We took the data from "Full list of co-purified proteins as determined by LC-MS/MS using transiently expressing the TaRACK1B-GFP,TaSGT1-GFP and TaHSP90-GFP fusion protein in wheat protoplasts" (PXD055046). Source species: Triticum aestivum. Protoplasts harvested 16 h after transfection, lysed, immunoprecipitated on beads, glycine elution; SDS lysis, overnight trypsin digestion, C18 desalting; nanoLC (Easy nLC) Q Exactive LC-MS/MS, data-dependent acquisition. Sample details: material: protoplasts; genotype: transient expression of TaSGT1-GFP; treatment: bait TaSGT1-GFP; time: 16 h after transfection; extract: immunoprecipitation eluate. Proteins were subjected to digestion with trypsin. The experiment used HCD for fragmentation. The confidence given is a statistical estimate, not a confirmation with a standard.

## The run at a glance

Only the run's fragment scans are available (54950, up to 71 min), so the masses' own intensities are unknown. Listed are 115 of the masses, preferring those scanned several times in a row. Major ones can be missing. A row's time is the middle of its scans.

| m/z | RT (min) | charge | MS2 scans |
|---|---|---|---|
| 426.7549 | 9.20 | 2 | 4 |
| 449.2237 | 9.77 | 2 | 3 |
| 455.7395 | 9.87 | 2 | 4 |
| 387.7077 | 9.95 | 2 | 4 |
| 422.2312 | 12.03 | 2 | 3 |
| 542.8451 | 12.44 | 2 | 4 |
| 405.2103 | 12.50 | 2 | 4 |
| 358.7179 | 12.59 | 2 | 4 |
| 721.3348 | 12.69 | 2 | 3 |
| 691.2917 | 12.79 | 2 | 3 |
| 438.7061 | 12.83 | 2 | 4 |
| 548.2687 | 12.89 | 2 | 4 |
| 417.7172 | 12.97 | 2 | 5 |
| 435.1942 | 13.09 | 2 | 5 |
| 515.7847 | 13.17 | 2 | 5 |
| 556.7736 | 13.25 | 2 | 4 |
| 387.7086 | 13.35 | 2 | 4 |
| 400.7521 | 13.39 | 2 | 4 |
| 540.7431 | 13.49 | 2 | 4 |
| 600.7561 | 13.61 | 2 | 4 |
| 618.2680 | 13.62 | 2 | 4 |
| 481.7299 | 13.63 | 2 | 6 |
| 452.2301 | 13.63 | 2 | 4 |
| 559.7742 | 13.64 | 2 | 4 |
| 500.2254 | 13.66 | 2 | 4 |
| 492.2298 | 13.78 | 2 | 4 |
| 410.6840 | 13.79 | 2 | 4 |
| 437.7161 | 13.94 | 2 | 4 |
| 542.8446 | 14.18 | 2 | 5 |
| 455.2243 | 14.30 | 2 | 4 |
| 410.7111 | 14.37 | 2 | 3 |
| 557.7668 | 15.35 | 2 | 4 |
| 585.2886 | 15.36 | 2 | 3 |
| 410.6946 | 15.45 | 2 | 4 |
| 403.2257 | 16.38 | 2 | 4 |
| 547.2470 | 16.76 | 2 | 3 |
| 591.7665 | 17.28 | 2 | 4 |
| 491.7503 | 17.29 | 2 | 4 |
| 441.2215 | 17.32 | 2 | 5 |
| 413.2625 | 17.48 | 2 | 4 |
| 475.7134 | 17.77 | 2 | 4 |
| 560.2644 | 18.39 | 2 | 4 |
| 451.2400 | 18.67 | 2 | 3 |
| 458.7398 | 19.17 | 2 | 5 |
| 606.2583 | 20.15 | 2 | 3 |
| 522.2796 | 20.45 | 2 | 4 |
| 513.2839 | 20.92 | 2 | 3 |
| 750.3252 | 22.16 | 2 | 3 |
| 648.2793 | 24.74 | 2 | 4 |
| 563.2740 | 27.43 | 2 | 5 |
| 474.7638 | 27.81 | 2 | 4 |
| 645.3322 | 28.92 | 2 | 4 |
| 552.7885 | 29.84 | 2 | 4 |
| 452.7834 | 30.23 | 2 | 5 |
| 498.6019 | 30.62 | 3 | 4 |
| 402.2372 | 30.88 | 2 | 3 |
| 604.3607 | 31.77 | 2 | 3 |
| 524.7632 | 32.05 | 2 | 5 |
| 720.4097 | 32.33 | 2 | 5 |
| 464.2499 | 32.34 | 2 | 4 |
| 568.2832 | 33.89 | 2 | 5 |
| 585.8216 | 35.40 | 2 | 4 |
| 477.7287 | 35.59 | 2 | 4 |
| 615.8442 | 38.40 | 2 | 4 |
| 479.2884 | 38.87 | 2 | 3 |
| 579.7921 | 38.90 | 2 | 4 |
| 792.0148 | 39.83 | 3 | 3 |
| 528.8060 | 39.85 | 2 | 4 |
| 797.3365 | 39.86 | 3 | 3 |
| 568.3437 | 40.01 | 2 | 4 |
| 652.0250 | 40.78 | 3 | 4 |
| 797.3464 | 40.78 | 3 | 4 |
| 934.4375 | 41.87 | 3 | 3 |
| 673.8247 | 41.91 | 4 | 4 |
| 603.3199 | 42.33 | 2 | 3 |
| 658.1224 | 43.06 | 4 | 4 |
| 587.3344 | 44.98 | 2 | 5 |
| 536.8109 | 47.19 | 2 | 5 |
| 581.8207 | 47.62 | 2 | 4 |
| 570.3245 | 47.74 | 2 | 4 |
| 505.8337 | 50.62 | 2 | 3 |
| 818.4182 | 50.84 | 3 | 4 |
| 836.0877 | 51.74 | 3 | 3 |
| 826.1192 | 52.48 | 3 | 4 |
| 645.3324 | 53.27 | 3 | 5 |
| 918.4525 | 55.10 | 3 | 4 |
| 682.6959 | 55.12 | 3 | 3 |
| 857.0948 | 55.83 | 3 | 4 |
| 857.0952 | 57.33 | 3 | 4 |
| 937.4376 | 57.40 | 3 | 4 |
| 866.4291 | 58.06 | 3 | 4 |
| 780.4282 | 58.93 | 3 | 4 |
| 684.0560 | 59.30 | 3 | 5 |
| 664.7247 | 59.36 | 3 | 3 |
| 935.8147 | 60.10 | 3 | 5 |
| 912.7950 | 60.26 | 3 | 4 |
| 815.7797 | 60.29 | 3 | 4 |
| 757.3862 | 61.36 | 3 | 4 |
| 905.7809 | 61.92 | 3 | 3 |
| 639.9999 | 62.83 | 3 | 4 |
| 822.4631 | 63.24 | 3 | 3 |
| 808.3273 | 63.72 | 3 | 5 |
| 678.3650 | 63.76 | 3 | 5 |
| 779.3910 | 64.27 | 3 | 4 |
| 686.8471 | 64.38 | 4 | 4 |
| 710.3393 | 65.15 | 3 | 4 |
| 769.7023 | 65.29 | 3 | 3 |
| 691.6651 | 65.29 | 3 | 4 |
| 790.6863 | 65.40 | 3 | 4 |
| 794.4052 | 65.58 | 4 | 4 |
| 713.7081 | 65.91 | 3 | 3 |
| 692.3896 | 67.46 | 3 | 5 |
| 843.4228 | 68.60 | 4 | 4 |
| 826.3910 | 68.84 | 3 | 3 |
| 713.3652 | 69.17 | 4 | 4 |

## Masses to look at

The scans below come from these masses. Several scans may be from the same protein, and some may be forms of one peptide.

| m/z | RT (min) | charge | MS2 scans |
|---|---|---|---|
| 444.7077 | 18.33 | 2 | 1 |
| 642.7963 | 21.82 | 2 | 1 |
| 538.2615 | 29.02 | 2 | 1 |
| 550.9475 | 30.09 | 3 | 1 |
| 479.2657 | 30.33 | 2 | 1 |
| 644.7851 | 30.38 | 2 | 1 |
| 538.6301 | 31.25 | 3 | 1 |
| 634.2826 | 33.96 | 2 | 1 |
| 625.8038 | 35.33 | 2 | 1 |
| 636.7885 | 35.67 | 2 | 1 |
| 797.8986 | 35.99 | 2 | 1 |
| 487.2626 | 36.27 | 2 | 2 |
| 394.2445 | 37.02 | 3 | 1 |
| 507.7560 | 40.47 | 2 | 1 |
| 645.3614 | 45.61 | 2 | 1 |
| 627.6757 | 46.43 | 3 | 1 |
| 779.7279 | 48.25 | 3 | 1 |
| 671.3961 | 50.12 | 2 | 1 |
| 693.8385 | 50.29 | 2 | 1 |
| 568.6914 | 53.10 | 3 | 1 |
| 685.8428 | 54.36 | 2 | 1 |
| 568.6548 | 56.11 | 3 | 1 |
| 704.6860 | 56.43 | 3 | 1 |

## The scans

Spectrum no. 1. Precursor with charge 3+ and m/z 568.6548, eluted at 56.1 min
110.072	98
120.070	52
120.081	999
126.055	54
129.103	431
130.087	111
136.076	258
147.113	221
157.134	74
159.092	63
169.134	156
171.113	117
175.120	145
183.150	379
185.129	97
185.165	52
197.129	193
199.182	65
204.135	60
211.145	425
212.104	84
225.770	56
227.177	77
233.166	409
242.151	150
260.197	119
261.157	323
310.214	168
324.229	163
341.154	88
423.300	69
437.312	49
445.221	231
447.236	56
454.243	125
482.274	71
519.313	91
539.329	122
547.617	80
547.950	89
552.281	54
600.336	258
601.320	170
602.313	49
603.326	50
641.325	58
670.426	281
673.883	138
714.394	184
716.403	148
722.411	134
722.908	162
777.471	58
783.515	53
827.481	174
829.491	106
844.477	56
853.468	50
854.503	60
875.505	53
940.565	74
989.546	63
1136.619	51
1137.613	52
Likeliest peptide: FLPPLFNFKPNELK
Chance of being right: 99%
Alternative assignments: none found
Protein: non-specific serine/threonine protein kinase (CFC21_040936, A0A9R1JTK2)
Peaks accounted for:
immonium F: 120.08
y1-H2O: 129.10
y1-NH3: 130.09
y1: 147.11
a2: 233.17
y2: 260.20
b2: 261.16
y5: 600.34
y11++: 673.88
y12++: 722.41
y12++ isotope: 722.91
y7: 875.51
y8: 989.55
y9: 1136.62
y9 isotope: 1137.61

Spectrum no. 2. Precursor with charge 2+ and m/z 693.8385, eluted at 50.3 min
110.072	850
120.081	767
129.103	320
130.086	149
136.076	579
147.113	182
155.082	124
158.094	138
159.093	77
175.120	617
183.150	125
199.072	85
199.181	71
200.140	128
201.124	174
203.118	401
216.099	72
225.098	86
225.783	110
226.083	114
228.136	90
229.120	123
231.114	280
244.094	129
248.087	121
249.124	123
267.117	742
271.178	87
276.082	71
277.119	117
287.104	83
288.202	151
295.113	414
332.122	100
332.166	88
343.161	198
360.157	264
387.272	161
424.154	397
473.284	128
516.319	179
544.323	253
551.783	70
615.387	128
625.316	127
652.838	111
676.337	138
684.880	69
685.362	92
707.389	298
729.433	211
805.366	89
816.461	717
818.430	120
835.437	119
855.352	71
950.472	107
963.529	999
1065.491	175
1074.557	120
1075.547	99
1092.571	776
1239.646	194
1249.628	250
Likeliest peptide: M(ox)FEFSNVEVLR
Chance of being right: 99%
Alternative assignments: none found
Protein: arginine--tRNA ligase (CFC21_010788, A0A9R1IUZ8)
Peaks accounted for:
immonium F: 120.08
y1-NH3: 158.09
y1: 175.12
int. VE-CO: 201.12
int. VE: 229.12
b2-CH4SO: 231.11
int. FE-CO: 249.12
a2: 267.12
y2-NH3: 271.18
int. FE: 277.12
y2: 288.20
b2: 295.11
int. NVE: 343.16
b3-CH4SO: 360.16
y3: 387.27
b3: 424.15
y4: 516.32
y5: 615.39
y6: 729.43
y7: 816.46
y8: 963.53
y9-H2O: 1074.56
y9-NH3: 1075.55
y9: 1092.57
y10: 1239.65

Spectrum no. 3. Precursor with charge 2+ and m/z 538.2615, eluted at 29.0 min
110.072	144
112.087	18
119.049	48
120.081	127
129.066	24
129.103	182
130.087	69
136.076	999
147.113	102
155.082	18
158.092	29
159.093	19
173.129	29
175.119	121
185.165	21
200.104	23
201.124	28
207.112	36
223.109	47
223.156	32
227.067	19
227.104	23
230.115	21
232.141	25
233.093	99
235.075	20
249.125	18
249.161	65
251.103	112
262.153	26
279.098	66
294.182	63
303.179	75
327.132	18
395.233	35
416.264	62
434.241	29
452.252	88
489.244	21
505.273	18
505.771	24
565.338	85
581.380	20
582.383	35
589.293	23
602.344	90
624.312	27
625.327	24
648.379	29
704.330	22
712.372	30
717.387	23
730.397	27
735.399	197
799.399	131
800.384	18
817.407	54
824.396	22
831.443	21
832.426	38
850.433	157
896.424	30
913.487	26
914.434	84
Likeliest peptide: EDTQWIAGR
Chance of being right: 90%
Alternative assignments: none found
Protein: Acetyl-coenzyme A synthetase (CAMPLR22A2D_LOCUS2892, A0A9R1ET73)
Peaks accounted for:
immonium R-NH3: 112.09
y1-NH3: 158.09
immonium W: 159.09
y1: 175.12
b2-H2O: 227.07
y2: 232.14
y3: 303.18
y4: 416.26
y5: 602.34
y6: 730.40
y7: 831.44
Likely co-fragmented peptide: YDSM(ox)LGTFK (2+), giving y1 147.11, b2 279.10, y2 294.18, y3 395.23, y4 452.25, y5 565.34, y6 712.37, y7 799.40, y8 914.43

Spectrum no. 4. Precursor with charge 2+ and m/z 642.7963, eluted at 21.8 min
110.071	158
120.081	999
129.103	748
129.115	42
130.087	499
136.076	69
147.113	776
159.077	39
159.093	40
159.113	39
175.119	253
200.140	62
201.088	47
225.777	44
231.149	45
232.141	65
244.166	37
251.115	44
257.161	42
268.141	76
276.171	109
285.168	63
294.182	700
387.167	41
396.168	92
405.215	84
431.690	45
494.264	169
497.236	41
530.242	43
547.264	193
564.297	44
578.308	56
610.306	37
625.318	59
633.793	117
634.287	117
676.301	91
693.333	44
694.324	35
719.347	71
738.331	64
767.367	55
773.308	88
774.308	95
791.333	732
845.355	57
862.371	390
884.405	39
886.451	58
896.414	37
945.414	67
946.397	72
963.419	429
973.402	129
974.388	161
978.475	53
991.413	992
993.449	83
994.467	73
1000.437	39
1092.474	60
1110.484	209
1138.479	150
Likeliest peptide: QRFDEDAEFK
Chance of being right: 99%
Alternative assignments: none found
Protein: arginine--tRNA ligase (CFC21_010788, A0A9R1IUZ8)
Peaks accounted for:
immonium F: 120.08
y1-H2O: 129.10
immonium R: 129.12
y1-NH3: 130.09
y1: 147.11
int. AE: 201.09
b2-NH3: 268.14
y2-H2O: 276.17
b2: 285.17
y2: 294.18
b6-H2O++: 387.17
b6++: 396.17
y3-H2O: 405.22
b7++: 431.69
y4: 494.26
b4-NH3: 530.24
b4: 547.26
precursor-H2O++: 633.79
precursor-NH3++: 634.29
b5: 676.30
y6: 738.33
b6-NH3: 774.31
b6: 791.33
b7: 862.37
a8: 963.42
b8-H2O: 973.40
b8-NH3: 974.39
b8: 991.41
y8: 1000.44
a9: 1110.48
b9: 1138.48

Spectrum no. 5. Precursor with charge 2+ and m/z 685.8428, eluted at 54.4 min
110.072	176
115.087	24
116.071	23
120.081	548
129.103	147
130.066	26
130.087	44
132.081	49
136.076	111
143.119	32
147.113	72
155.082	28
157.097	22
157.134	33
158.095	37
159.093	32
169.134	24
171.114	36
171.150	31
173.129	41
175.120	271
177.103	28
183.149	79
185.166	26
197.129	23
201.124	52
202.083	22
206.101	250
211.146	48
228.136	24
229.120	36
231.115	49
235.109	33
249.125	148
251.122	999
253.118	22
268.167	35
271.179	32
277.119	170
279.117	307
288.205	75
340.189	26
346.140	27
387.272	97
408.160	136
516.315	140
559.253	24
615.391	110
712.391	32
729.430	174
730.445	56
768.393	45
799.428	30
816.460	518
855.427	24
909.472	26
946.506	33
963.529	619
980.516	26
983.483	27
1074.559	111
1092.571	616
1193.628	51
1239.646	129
Relative to scan 2, the neutral mass is about 15.99 Da lighter. The peaks in common include that scan's y3, y4, y5, y6, y7, y8, y9 and y10. Shifted by that mass: that scan's b2 to 279.12, b3 to 408.16.
Likeliest peptide: MFEFSNVEVLR
Chance of being right: 99%
Alternative assignments: none found
Protein: arginine--tRNA ligase (CFC21_010788, A0A9R1IUZ8)
Peaks accounted for:
immonium F: 120.08
y1-NH3: 158.10
y1: 175.12
int. VE-CO: 201.12
int. SN: 202.08
int. VE: 229.12
int. FS: 235.11
int. FE-CO: 249.13
a2: 251.12
y2-NH3: 271.18
int. FE: 277.12
b2: 279.12
y2: 288.21
y3: 387.27
b3: 408.16
y4: 516.32
y5: 615.39
y6: 729.43
y7-NH3: 799.43
y7: 816.46
y8-NH3: 946.51
y8: 963.53
y9-H2O: 1074.56
y9: 1092.57
y10: 1239.65

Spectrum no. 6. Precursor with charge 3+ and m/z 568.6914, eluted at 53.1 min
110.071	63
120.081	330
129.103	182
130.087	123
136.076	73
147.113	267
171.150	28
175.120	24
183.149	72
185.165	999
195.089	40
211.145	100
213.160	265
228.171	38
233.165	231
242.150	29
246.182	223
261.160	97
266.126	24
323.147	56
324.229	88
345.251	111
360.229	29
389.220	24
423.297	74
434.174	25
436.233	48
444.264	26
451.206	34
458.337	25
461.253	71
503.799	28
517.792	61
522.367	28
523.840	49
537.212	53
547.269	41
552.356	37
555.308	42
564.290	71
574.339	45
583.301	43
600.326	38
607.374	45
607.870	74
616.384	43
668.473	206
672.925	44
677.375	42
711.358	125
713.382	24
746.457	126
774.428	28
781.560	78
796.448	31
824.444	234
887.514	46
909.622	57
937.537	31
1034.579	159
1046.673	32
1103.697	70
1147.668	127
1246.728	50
Likeliest peptide: VIFIQGHQIPLIVVK
Chance of being right: 50%
Alternative assignments: VLFIQGHQIPLIVVK (50%)
Protein: arginine--tRNA ligase (CFC21_010788, A0A9R1IUZ8)
Peaks accounted for, assuming the first:
immonium H: 110.07
immonium F: 120.08
y1-H2O: 129.10
y1-NH3: 130.09
y1: 147.11
int. IP-CO: 183.15
a2: 185.17
int. GH: 195.09
int. IP: 211.15
b2: 213.16
y2-H2O: 228.17
int. IF-CO: 233.17
int. IQ: 242.15
y2: 246.18
int. IF: 261.16
int. HQ: 266.13
int. QGH: 323.15
int. IPL: 324.23
y3: 345.25
b3: 360.23
b7-H2O++: 389.22
int. PLIV: 423.30
int. IQGH: 436.23
int. QGHQ: 451.21
y4: 458.34
int. PLIVV: 522.37
y9++: 523.84
y10++: 552.36
y11-NH3++: 607.87
y11++: 616.38
y6: 668.47
y12++: 672.93
y13++: 746.46
y7: 781.56
y8: 909.62
y9: 1046.67
y10: 1103.70
b11: 1246.73

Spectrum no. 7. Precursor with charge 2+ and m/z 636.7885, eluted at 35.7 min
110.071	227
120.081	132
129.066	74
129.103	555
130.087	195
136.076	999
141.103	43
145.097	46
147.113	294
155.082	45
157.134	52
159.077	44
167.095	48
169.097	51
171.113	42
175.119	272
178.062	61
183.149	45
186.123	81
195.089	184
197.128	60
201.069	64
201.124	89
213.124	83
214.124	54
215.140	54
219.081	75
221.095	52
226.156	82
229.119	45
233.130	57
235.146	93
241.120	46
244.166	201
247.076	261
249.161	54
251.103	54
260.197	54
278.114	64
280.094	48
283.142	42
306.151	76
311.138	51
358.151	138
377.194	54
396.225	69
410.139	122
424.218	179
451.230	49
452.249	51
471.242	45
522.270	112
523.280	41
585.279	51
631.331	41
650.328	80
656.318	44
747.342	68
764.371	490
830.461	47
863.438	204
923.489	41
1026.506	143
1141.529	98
Likeliest peptide: MDYVNQAFER
Chance of being right: 99%
Alternative assignments: none found
Protein: cinnamyl-alcohol dehydrogenase (LOC123127221, A0A3B6NPP6)
Peaks accounted for:
immonium F: 120.08
immonium Y: 136.08
y1: 175.12
a2: 219.08
b2: 247.08
b3: 410.14
y3: 451.23
y4: 522.27
y5: 650.33
y6-NH3: 747.34
y6: 764.37
y7: 863.44
y8: 1026.51
y9: 1141.53

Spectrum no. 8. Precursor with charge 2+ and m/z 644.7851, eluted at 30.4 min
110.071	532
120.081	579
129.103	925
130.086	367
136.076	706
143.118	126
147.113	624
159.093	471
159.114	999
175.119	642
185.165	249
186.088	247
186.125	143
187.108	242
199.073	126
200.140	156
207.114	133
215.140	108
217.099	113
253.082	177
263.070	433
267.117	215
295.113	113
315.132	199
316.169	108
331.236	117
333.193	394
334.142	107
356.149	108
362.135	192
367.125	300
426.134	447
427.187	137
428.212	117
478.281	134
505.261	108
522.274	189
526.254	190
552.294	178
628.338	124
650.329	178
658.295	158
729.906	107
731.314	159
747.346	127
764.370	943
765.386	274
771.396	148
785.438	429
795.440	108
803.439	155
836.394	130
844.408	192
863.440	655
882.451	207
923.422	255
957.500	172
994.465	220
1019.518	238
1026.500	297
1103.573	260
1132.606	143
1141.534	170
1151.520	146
Against scan 7, the neutral mass is about 15.99 Da heavier. Recurring here: that scan's y1, y4, y5, y6, y7, y8 and y9. Moved by the same mass: scan 7's b2 to 263.07, b3 to 426.13.
Likeliest peptide: M(ox)DYVNQAFER
Chance of being right: 99%
Alternative assignments: none found
Protein: cinnamyl-alcohol dehydrogenase (LOC123127221, A0A3B6NPP6)
Peaks accounted for:
immonium F: 120.08
immonium Y: 136.08
y1: 175.12
b2-CH4SO: 199.07
b2: 263.07
b3-CH4SO: 362.14
b3: 426.13
y4: 522.27
y5: 650.33
y6-NH3: 747.35
y6: 764.37
y7: 863.44
y8: 1026.50
y9: 1141.53

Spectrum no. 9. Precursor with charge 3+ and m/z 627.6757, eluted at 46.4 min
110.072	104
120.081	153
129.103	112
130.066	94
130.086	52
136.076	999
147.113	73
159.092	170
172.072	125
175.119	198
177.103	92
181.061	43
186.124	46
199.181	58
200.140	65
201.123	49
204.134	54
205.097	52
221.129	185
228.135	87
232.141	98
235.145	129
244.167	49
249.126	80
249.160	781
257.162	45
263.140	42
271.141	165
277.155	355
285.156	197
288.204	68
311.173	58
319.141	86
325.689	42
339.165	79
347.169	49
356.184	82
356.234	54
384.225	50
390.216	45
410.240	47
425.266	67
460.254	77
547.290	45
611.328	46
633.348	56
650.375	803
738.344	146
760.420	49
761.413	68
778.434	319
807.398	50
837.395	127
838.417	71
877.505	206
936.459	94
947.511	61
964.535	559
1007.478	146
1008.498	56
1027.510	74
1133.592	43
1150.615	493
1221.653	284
Likeliest peptide: IYVGNLAWSVQPQHLR
Chance of being right: 99%
Alternative assignments: none found
Protein: RRM domain-containing protein (LOC123169327, A0A3B6TFX2)
Peaks accounted for:
immonium H: 110.07
immonium Y: 136.08
immonium W: 159.09
int. GN: 172.07
y1: 175.12
int. NL-CO: 200.14
int. NL: 228.14
int. YV-CO: 235.15
a2: 249.16
int. YV: 263.14
int. VGN: 271.14
b2: 277.16
int. GNL: 285.16
y2: 288.20
y5++: 325.69
int. VGNL: 384.23
y3: 425.27
b5: 547.29
y10++: 611.33
y5-NH3: 633.35
y5: 650.38
y6-NH3: 761.41
y6: 778.43
y7: 877.51
y8-NH3: 947.51
y8: 964.54
y9-NH3: 1133.59
y9: 1150.62
y10: 1221.65

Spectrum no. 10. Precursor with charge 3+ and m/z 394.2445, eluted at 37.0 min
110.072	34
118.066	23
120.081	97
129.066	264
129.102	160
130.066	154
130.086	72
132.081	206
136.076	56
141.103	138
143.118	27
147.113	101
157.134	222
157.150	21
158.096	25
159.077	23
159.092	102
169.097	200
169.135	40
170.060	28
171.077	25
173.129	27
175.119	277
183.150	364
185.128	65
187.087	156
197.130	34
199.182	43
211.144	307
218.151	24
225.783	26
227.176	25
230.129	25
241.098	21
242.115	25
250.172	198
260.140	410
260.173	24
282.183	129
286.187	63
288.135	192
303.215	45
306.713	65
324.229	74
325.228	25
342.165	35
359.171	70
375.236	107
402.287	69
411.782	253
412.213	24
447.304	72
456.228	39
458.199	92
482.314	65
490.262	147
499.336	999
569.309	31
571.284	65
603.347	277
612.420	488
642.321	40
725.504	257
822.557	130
Likeliest peptide: TWAPILPVKR
Chance of being right: 99%
Alternative assignments: none found
Protein: arginine--tRNA ligase (CFC21_010788, A0A9R1IUZ8)
Peaks accounted for:
int. AP-CO: 141.10
immonium W: 159.09
int. AP: 169.10
int. PV-CO: 169.14
y1: 175.12
int. PI-CO: 183.15
int. PV: 197.13
int. IL-CO: 199.18
int. PI: 211.14
int. IL: 227.18
y4++: 250.17
a2: 260.14
int. API: 282.18
y2-NH3: 286.19
b2: 288.14
y2: 303.22
y5++: 306.71
int. PIL: 324.23
b3: 359.17
y3: 402.29
y7++: 411.78
y8++: 447.30
b4: 456.23
y4-NH3: 482.31
y4: 499.34
b5: 569.31
y5: 612.42
y6: 725.50
y7: 822.56

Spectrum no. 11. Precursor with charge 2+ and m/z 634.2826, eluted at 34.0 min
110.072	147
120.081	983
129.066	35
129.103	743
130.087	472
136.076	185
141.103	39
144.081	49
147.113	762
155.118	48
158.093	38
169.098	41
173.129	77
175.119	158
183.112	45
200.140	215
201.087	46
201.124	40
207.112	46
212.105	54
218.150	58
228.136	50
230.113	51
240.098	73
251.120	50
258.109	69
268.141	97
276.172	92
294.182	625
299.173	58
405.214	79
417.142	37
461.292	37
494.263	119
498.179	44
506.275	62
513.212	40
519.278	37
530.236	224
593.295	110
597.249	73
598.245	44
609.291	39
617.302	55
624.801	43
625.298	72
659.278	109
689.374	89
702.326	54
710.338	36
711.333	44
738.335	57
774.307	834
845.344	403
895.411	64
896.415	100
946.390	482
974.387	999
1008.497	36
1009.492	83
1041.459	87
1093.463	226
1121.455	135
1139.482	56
Relative to scan 4, the neutral mass is about 17.03 Da lighter. Shared peaks include scan 4's y1, y2, y4 and y6. Moved by the same mass: that scan's b2 to 268.14, b4 to 530.24, b5 to 659.28, b6 to 774.31, b7 to 845.34.
Likeliest peptide: (pyro)-QRFDEDAEFK
Chance of being right: 99%
Alternative assignments: none found
Protein: arginine--tRNA ligase (CFC21_010788, A0A9R1IUZ8)
Peaks accounted for:
immonium F: 120.08
y1-H2O: 129.10
y1-NH3: 130.09
y1: 147.11
int. AE: 201.09
b2: 268.14
y2-H2O: 276.17
y2: 294.18
y3-H2O: 405.21
y4: 494.26
b4-NH3: 513.21
b4: 530.24
y5: 609.29
b5: 659.28
y6: 738.34
b6: 774.31
b7: 845.34
a8: 946.39
b8: 974.39
a9: 1093.46
b9: 1121.46

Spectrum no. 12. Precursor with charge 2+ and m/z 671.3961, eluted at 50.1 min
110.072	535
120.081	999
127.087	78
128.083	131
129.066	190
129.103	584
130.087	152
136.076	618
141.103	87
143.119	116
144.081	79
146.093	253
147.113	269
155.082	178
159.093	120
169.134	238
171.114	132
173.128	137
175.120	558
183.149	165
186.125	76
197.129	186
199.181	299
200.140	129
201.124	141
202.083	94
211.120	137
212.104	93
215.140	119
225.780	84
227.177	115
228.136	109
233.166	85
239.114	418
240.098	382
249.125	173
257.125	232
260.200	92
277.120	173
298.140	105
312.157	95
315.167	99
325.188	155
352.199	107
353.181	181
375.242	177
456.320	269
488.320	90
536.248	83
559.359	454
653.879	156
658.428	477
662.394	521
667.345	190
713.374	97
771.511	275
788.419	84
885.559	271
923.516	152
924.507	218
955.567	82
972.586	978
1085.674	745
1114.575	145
Likeliest peptide: QQISNLVALSLR
Chance of being right: 99%
Alternative assignments: none found
Protein: arginine--tRNA ligase (CFC21_010788, A0A9R1IUZ8)
Peaks accounted for:
int. VA-CO: 143.12
int. VA: 171.11
int. IS-CO: 173.13
y1: 175.12
int. NL-CO: 200.14
int. IS: 201.12
int. SN: 202.08
int. NL: 228.14
b2-H2O: 239.11
b2-NH3: 240.10
b2: 257.13
int. ISN: 315.17
b3-H2O: 352.20
b3-NH3: 353.18
y4: 488.32
y5: 559.36
y6: 658.43
precursor-H2O++: 662.39
b6-NH3: 667.35
y7: 771.51
y8: 885.56
y9-NH3: 955.57
y9: 972.59
y10: 1085.67

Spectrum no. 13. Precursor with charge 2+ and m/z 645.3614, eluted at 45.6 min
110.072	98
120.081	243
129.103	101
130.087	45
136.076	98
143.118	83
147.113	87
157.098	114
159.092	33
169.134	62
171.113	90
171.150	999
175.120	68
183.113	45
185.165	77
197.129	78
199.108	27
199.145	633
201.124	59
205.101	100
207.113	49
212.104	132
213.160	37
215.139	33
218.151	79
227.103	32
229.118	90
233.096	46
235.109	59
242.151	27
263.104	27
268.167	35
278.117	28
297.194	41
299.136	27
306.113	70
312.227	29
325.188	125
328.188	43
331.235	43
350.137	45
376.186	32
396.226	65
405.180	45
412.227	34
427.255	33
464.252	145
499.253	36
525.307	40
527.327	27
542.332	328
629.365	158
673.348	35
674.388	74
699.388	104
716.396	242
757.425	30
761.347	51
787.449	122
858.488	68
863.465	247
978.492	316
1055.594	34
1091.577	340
Likeliest peptide: VVLDFSSPNIAK
Chance of being right: 99%
Alternative assignments: none found
Protein: arginine--tRNA ligase (CFC21_010788, A0A9R1IUZ8)
Peaks accounted for:
immonium F: 120.08
y1-H2O: 129.10
y1-NH3: 130.09
y1: 147.11
a2: 171.15
int. VL-CO: 185.17
b2: 199.15
y2-NH3: 201.12
int. FS-CO: 207.11
int. PN: 212.10
int. VL: 213.16
y2: 218.15
int. LD: 229.12
int. FS: 235.11
int. DF: 263.10
int. SPN: 299.14
b3: 312.23
int. PNI: 325.19
int. VLD: 328.19
y3: 331.24
int. DFS: 350.14
int. LDF: 376.19
int. PNIA: 396.23
b4: 427.26
y5-NH3: 525.31
y5: 542.33
y6: 629.37
y7: 716.40
y8: 863.47
y9: 978.49
y10: 1091.58

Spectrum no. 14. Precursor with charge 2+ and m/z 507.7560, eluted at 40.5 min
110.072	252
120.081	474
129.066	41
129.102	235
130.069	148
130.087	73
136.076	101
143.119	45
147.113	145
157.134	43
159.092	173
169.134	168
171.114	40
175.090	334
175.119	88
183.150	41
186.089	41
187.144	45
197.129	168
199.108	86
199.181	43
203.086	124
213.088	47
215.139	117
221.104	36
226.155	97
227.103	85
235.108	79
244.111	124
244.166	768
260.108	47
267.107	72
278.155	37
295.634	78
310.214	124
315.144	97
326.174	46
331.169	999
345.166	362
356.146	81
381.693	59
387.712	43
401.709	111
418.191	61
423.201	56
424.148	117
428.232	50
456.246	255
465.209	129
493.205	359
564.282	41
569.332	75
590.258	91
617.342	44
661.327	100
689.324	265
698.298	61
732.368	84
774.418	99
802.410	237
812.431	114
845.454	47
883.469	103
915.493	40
Likeliest peptide: MAGWLPDPK
Chance of being right: 99%
Alternative assignments: none found
Protein: arginine--tRNA ligase (CFC21_010788, A0A9R1IUZ8)
Peaks accounted for:
y1-H2O: 129.10
y1-NH3: 130.09
y1: 147.11
immonium W: 159.09
a2: 175.09
b2: 203.09
y2-H2O: 226.16
y2: 244.17
b3: 260.11
int. AGW: 315.14
int. LPD: 326.17
int. AGWL: 428.23
y4: 456.25
y5: 569.33
y7: 812.43
y8: 883.47

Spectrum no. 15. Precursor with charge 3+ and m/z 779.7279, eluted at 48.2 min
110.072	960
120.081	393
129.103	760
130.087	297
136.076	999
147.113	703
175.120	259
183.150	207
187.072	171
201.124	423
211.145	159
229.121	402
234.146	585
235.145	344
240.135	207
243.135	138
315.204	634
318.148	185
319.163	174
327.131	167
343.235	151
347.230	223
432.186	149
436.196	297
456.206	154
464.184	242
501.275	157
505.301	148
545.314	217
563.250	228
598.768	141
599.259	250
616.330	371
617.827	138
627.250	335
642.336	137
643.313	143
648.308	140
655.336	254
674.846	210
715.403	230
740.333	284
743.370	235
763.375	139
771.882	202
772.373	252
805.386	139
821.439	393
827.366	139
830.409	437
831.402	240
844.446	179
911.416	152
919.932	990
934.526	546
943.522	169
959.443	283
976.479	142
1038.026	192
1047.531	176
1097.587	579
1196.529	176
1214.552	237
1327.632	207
Likeliest peptide: YPMVPGHEVVGEVVEVGPEVSK
Chance of being right: 90%
Alternative assignments: none found
Protein: cinnamyl-alcohol dehydrogenase (LOC123127221, A0A3B6NPP6)
Peaks accounted for:
immonium H: 110.07
y1-H2O: 129.10
y1-NH3: 130.09
immonium Y: 136.08
y1: 147.11
y2: 234.15
y3-H2O: 315.20
b8++: 456.21
y6: 616.33
b12++: 648.31
y7: 715.40
y8: 844.45
b8: 911.42
y9: 943.52
Likely co-fragmented peptide: M(ox)GINPIMM(ox)SAGELESGNAGEPAK (3+), giving b3 318.15, y8 743.37, y9 830.41, y10 959.44

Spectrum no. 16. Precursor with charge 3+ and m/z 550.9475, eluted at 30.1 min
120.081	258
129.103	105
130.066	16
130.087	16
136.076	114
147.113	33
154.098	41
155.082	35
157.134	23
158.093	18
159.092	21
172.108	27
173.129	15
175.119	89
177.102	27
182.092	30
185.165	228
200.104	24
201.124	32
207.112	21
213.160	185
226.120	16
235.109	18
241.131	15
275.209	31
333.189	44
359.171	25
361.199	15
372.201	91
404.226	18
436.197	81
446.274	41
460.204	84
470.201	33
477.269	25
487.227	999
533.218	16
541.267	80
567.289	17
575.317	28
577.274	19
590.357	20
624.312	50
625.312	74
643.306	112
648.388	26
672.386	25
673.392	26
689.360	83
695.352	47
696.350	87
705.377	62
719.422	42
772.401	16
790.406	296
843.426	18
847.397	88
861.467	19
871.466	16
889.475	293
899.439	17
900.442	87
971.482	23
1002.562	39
Likeliest peptide: RLEEDFGVDLSDKK
Chance of being right: 90%
Alternative assignments: none found
Protein: DM2 domain-containing protein (CFC21_073662, A0A9R1HM02)
Peaks accounted for:
immonium F: 120.08
y1-H2O: 129.10
y1-NH3: 130.09
y1: 147.11
y2: 275.21
y4: 477.27
y5: 590.36
b5: 643.31
y6: 705.38
b7: 847.40
y8: 861.47
Likely co-fragmented peptide: VLVTNELSAR (2+), giving y1 175.12, b2 213.16, y3 333.19, y4 446.27, y5 575.32, y6 689.36, y7 790.41, y8 889.48, y9 1002.56

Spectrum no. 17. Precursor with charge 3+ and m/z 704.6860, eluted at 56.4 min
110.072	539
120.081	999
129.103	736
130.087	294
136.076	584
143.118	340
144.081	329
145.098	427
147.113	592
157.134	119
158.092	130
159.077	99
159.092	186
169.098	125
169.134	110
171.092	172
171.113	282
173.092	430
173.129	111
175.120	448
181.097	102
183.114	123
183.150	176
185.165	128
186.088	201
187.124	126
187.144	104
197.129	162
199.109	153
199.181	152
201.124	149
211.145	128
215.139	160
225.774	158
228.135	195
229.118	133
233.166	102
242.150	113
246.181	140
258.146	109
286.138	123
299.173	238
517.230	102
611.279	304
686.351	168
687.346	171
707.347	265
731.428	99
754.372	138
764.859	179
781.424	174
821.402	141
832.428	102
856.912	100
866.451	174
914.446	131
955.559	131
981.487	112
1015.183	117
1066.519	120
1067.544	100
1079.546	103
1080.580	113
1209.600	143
Likeliest peptide: TAINALDGFDLDGREMFVK
Chance of being right: 99%
Alternative assignments: none found
Protein: RRM domain-containing protein (LOC123169327, A0A3B6TFX2)
Peaks accounted for:
immonium F: 120.08
y1-H2O: 129.10
y1-NH3: 130.09
a2: 145.10
y1: 147.11
b2: 173.09
y3++: 197.13
y2: 246.18
int. LDG: 286.14
int. AIN: 299.17
y12++: 707.35
y13++: 764.86
y14++: 821.40
y7: 866.45
y8: 981.49
y10: 1209.60

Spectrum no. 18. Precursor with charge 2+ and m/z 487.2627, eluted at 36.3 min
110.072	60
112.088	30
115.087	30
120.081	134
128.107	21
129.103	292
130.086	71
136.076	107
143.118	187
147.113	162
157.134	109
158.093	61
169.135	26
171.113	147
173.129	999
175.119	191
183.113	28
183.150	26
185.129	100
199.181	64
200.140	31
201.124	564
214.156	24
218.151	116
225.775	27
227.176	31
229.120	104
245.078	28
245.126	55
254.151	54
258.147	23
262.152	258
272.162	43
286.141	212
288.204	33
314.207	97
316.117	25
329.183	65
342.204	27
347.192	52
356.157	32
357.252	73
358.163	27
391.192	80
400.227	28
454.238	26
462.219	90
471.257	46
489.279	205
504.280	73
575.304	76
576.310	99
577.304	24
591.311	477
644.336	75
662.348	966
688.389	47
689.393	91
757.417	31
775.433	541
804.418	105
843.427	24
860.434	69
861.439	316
Likeliest peptide: LGDLLDEAK
Chance of being right: 99%
Alternative assignments: none found
Protein: arginine--tRNA ligase (CFC21_010788, A0A9R1IUZ8)
Peaks accounted for:
y1-H2O: 129.10
y1-NH3: 130.09
a2: 143.12
y1: 147.11
b2: 171.11
y2-H2O: 200.14
y2-NH3: 201.12
y2: 218.15
a3: 258.15
b3: 286.14
int. DEA: 316.12
y3-H2O: 329.18
int. DLL: 342.20
y3: 347.19
int. LDE: 358.16
y4: 462.22
y5: 575.30
y6: 688.39
y8: 860.43

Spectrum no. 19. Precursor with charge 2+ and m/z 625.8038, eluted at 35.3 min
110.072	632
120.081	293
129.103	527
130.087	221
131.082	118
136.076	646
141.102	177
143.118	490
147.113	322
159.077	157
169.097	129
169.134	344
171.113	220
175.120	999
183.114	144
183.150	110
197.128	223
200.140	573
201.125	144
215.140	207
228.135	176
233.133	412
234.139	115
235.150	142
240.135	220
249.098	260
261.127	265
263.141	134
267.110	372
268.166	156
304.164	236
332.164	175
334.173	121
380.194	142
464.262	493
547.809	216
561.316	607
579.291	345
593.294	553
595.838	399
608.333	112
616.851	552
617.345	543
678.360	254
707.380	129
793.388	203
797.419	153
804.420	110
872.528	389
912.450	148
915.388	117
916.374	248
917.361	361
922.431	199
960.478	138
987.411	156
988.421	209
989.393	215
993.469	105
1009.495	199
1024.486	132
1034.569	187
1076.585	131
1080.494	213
Likeliest peptide: none found

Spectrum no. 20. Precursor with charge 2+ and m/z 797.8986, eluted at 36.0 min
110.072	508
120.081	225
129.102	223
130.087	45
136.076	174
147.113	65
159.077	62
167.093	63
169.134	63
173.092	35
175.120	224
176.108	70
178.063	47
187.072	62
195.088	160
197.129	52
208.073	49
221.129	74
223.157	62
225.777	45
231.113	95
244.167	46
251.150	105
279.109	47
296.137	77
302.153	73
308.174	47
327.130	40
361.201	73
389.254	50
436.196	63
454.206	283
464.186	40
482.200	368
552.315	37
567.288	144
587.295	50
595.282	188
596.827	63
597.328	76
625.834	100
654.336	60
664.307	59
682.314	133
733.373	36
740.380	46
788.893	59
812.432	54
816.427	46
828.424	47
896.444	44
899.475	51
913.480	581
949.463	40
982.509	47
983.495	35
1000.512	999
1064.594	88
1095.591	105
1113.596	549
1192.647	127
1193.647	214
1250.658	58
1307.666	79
Likeliest peptide: DATGHLSPYTYTLR
Chance of being right: 99%
Alternative assignments: none found
Protein: cinnamyl-alcohol dehydrogenase (LOC123127221, A0A3B6NPP6)
Peaks accounted for:
immonium H: 110.07
immonium Y: 136.08
a2: 159.08
int. GH-CO: 167.09
int. AT: 173.09
y1: 175.12
b2: 187.07
int. GH: 195.09
int. HL-CO: 223.16
int. HL: 251.15
int. TGH: 296.14
int. GHL: 308.17
b4-H2O: 327.13
y3: 389.25
a5: 454.21
b5-H2O: 464.19
b5: 482.20
y4: 552.32
a6: 567.29
b6: 595.28
y10++: 625.83
y11++: 654.34
b7-H2O: 664.31
b7: 682.31
y13++: 740.38
precursor-H2O++: 788.89
y6: 816.43
y7-NH3: 896.44
y7: 913.48
y8-H2O: 982.51
y8-NH3: 983.50
y8: 1000.51
y9-H2O: 1095.59
y9: 1113.60
y10: 1250.66
y11: 1307.67

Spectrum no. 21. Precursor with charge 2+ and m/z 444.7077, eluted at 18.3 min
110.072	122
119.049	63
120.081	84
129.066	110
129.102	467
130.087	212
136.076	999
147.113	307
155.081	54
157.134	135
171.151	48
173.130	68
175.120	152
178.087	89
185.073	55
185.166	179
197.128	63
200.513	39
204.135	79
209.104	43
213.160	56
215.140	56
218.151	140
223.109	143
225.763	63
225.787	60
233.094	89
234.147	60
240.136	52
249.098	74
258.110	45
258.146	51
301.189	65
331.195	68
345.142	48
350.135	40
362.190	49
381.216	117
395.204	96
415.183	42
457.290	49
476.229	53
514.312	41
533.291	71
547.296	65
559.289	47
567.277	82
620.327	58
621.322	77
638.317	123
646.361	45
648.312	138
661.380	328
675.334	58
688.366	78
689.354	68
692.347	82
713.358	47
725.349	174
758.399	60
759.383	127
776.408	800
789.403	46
Likeliest peptide: YSAADYAK
Chance of being right: 95%
Alternative assignments: none found
Protein: Protein kinase domain-containing protein (CFC21_093299, A0A9R1LKN6)
Peaks accounted for:
y1-H2O: 129.10
y1-NH3: 130.09
immonium Y: 136.08
y1: 147.11
y2: 218.15
a2: 223.11
b2-H2O: 233.09
int. AAD: 258.11
int. SAAD: 345.14
int. ADY: 350.14
y3: 381.22
y5: 567.28
y6: 638.32
y7: 725.35

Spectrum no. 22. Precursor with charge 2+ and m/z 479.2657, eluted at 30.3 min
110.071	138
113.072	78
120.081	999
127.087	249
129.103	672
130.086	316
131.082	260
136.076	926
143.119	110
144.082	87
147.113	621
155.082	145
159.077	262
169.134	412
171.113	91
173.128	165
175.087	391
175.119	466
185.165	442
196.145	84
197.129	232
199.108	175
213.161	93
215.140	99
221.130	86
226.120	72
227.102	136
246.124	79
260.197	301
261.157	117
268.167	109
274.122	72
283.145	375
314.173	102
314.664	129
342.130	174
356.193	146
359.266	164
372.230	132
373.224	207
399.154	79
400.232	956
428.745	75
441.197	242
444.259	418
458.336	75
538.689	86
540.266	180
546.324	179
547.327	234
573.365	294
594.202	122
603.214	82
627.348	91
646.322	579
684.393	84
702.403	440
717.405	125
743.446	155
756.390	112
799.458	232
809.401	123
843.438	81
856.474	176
Likeliest peptide: TGPEDVVLK
Chance of being right: 99%
Alternative assignments: none found
Protein: cinnamyl-alcohol dehydrogenase (LOC123127221, A0A3B6NPP6)
Peaks accounted for:
y1-H2O: 129.10
y1-NH3: 130.09
a2: 131.08
y1: 147.11
b2: 159.08
y2: 260.20
int. DVV: 314.17
int. PED: 342.13
y3: 359.27
int. GPED: 399.15
y7++: 400.23
y8++: 428.75
int. PEDV: 441.20
y4: 458.34
int. PEDVV: 540.27
y5: 573.37
y6-H2O: 684.39
y6: 702.40
y7: 799.46
y8: 856.47

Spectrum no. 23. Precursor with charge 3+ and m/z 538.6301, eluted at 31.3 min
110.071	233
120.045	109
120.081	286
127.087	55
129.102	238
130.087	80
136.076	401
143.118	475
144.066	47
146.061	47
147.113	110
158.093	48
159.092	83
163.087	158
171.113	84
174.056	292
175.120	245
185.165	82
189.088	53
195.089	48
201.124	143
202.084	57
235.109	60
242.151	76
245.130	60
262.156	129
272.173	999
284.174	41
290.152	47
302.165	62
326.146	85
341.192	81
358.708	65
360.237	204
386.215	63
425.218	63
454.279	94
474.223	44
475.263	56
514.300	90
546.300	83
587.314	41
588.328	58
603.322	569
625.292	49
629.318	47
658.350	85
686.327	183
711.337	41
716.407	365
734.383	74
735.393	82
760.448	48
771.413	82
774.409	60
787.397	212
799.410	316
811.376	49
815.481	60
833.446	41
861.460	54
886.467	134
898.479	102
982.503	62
Likeliest peptide: TSHVGFGLVLGADGKR
Chance of being right: 99%
Alternative assignments: none found
Protein: arginine--tRNA ligase (CFC21_010788, A0A9R1IUZ8)
Peaks accounted for:
immonium H: 110.07
immonium F: 120.08
y1-NH3: 158.09
y1: 175.12
b2: 189.09
int. LGA: 242.15
y6++: 302.17
b3: 326.15
y7++: 358.71
y3: 360.24
b4: 425.22
y4: 475.26
y5: 546.30
y6: 603.32
b7: 686.33
y7: 716.41
a8: 771.41
b8: 799.41
y8: 815.48
b9: 898.48

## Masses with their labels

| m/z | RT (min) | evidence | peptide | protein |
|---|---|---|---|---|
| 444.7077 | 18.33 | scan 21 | YSAADYAK | Protein kinase domain-containing protein (A0A9R1LKN6) |
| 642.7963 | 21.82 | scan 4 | QRFDEDAEFK | arginine--tRNA ligase (A0A9R1IUZ8) |
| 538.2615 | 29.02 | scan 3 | EDTQWIAGR | Acetyl-coenzyme A synthetase (A0A9R1ET73) |
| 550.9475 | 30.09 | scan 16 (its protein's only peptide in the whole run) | RLEEDFGVDLSDKK | DM2 domain-containing protein (A0A9R1HM02) (rests on one peptide) |
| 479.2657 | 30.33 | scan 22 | TGPEDVVLK | cinnamyl-alcohol dehydrogenase (A0A3B6NPP6) |
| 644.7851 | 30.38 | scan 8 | M(ox)DYVNQAFER | cinnamyl-alcohol dehydrogenase (A0A3B6NPP6) |
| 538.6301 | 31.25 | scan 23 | TSHVGFGLVLGADGKR | arginine--tRNA ligase (A0A9R1IUZ8) |
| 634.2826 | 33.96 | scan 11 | (pyro)-QRFDEDAEFK | arginine--tRNA ligase (A0A9R1IUZ8) |
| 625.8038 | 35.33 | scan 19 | unassigned | - |
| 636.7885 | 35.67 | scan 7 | MDYVNQAFER | cinnamyl-alcohol dehydrogenase (A0A3B6NPP6) |
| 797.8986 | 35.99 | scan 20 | DATGHLSPYTYTLR | cinnamyl-alcohol dehydrogenase (A0A3B6NPP6) |
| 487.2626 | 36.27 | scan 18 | LGDLLDEAK | arginine--tRNA ligase (A0A9R1IUZ8) |
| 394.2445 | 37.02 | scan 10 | TWAPILPVKR | arginine--tRNA ligase (A0A9R1IUZ8) |
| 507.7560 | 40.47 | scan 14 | MAGWLPDPK | arginine--tRNA ligase (A0A9R1IUZ8) |
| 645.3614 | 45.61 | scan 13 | VVLDFSSPNIAK | arginine--tRNA ligase (A0A9R1IUZ8) |
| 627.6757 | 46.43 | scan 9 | IYVGNLAWSVQPQHLR | RRM domain-containing protein (A0A3B6TFX2) |
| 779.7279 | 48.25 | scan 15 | YPMVPGHEVVGEVVEVGPEVSK | cinnamyl-alcohol dehydrogenase (A0A3B6NPP6) |
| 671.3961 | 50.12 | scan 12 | QQISNLVALSLR | arginine--tRNA ligase (A0A9R1IUZ8) |
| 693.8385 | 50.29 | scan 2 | M(ox)FEFSNVEVLR | arginine--tRNA ligase (A0A9R1IUZ8) |
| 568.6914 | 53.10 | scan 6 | VIFIQGHQIPLIVVK (I or L uncertain) | arginine--tRNA ligase (A0A9R1IUZ8) |
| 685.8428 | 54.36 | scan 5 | MFEFSNVEVLR | arginine--tRNA ligase (A0A9R1IUZ8) |
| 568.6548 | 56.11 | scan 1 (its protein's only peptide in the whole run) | FLPPLFNFKPNELK | non-specific serine/threonine protein kinase (A0A9R1JTK2) (rests on one peptide) |
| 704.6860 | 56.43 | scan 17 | TAINALDGFDLDGREMFVK | RRM domain-containing protein (A0A3B6TFX2) |

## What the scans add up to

- Scans 2, 4, 5, 6, 10, 11, 12, 13, 14, 18 and 23: 9 peptides of arginine--tRNA ligase (CFC21_010788, A0A9R1IUZ8). These scans cover residues 83-94, 189-210, 229-239, 284-293, 369-383, 431-439, 446-461 and 472-480 of its 663 residues.
- Scans 7, 8, 15, 20 and 22: 4 peptides of cinnamyl-alcohol dehydrogenase (LOC123127221, A0A3B6NPP6). These scans cover residues 18-31, 33-41, 64-85 and 328-337 of its 360 residues.
- Scans 9 and 17: 2 peptides of RRM domain-containing protein (LOC123169327, A0A3B6TFX2). These scans cover residues 198-216 and 247-262 of its 334 residues.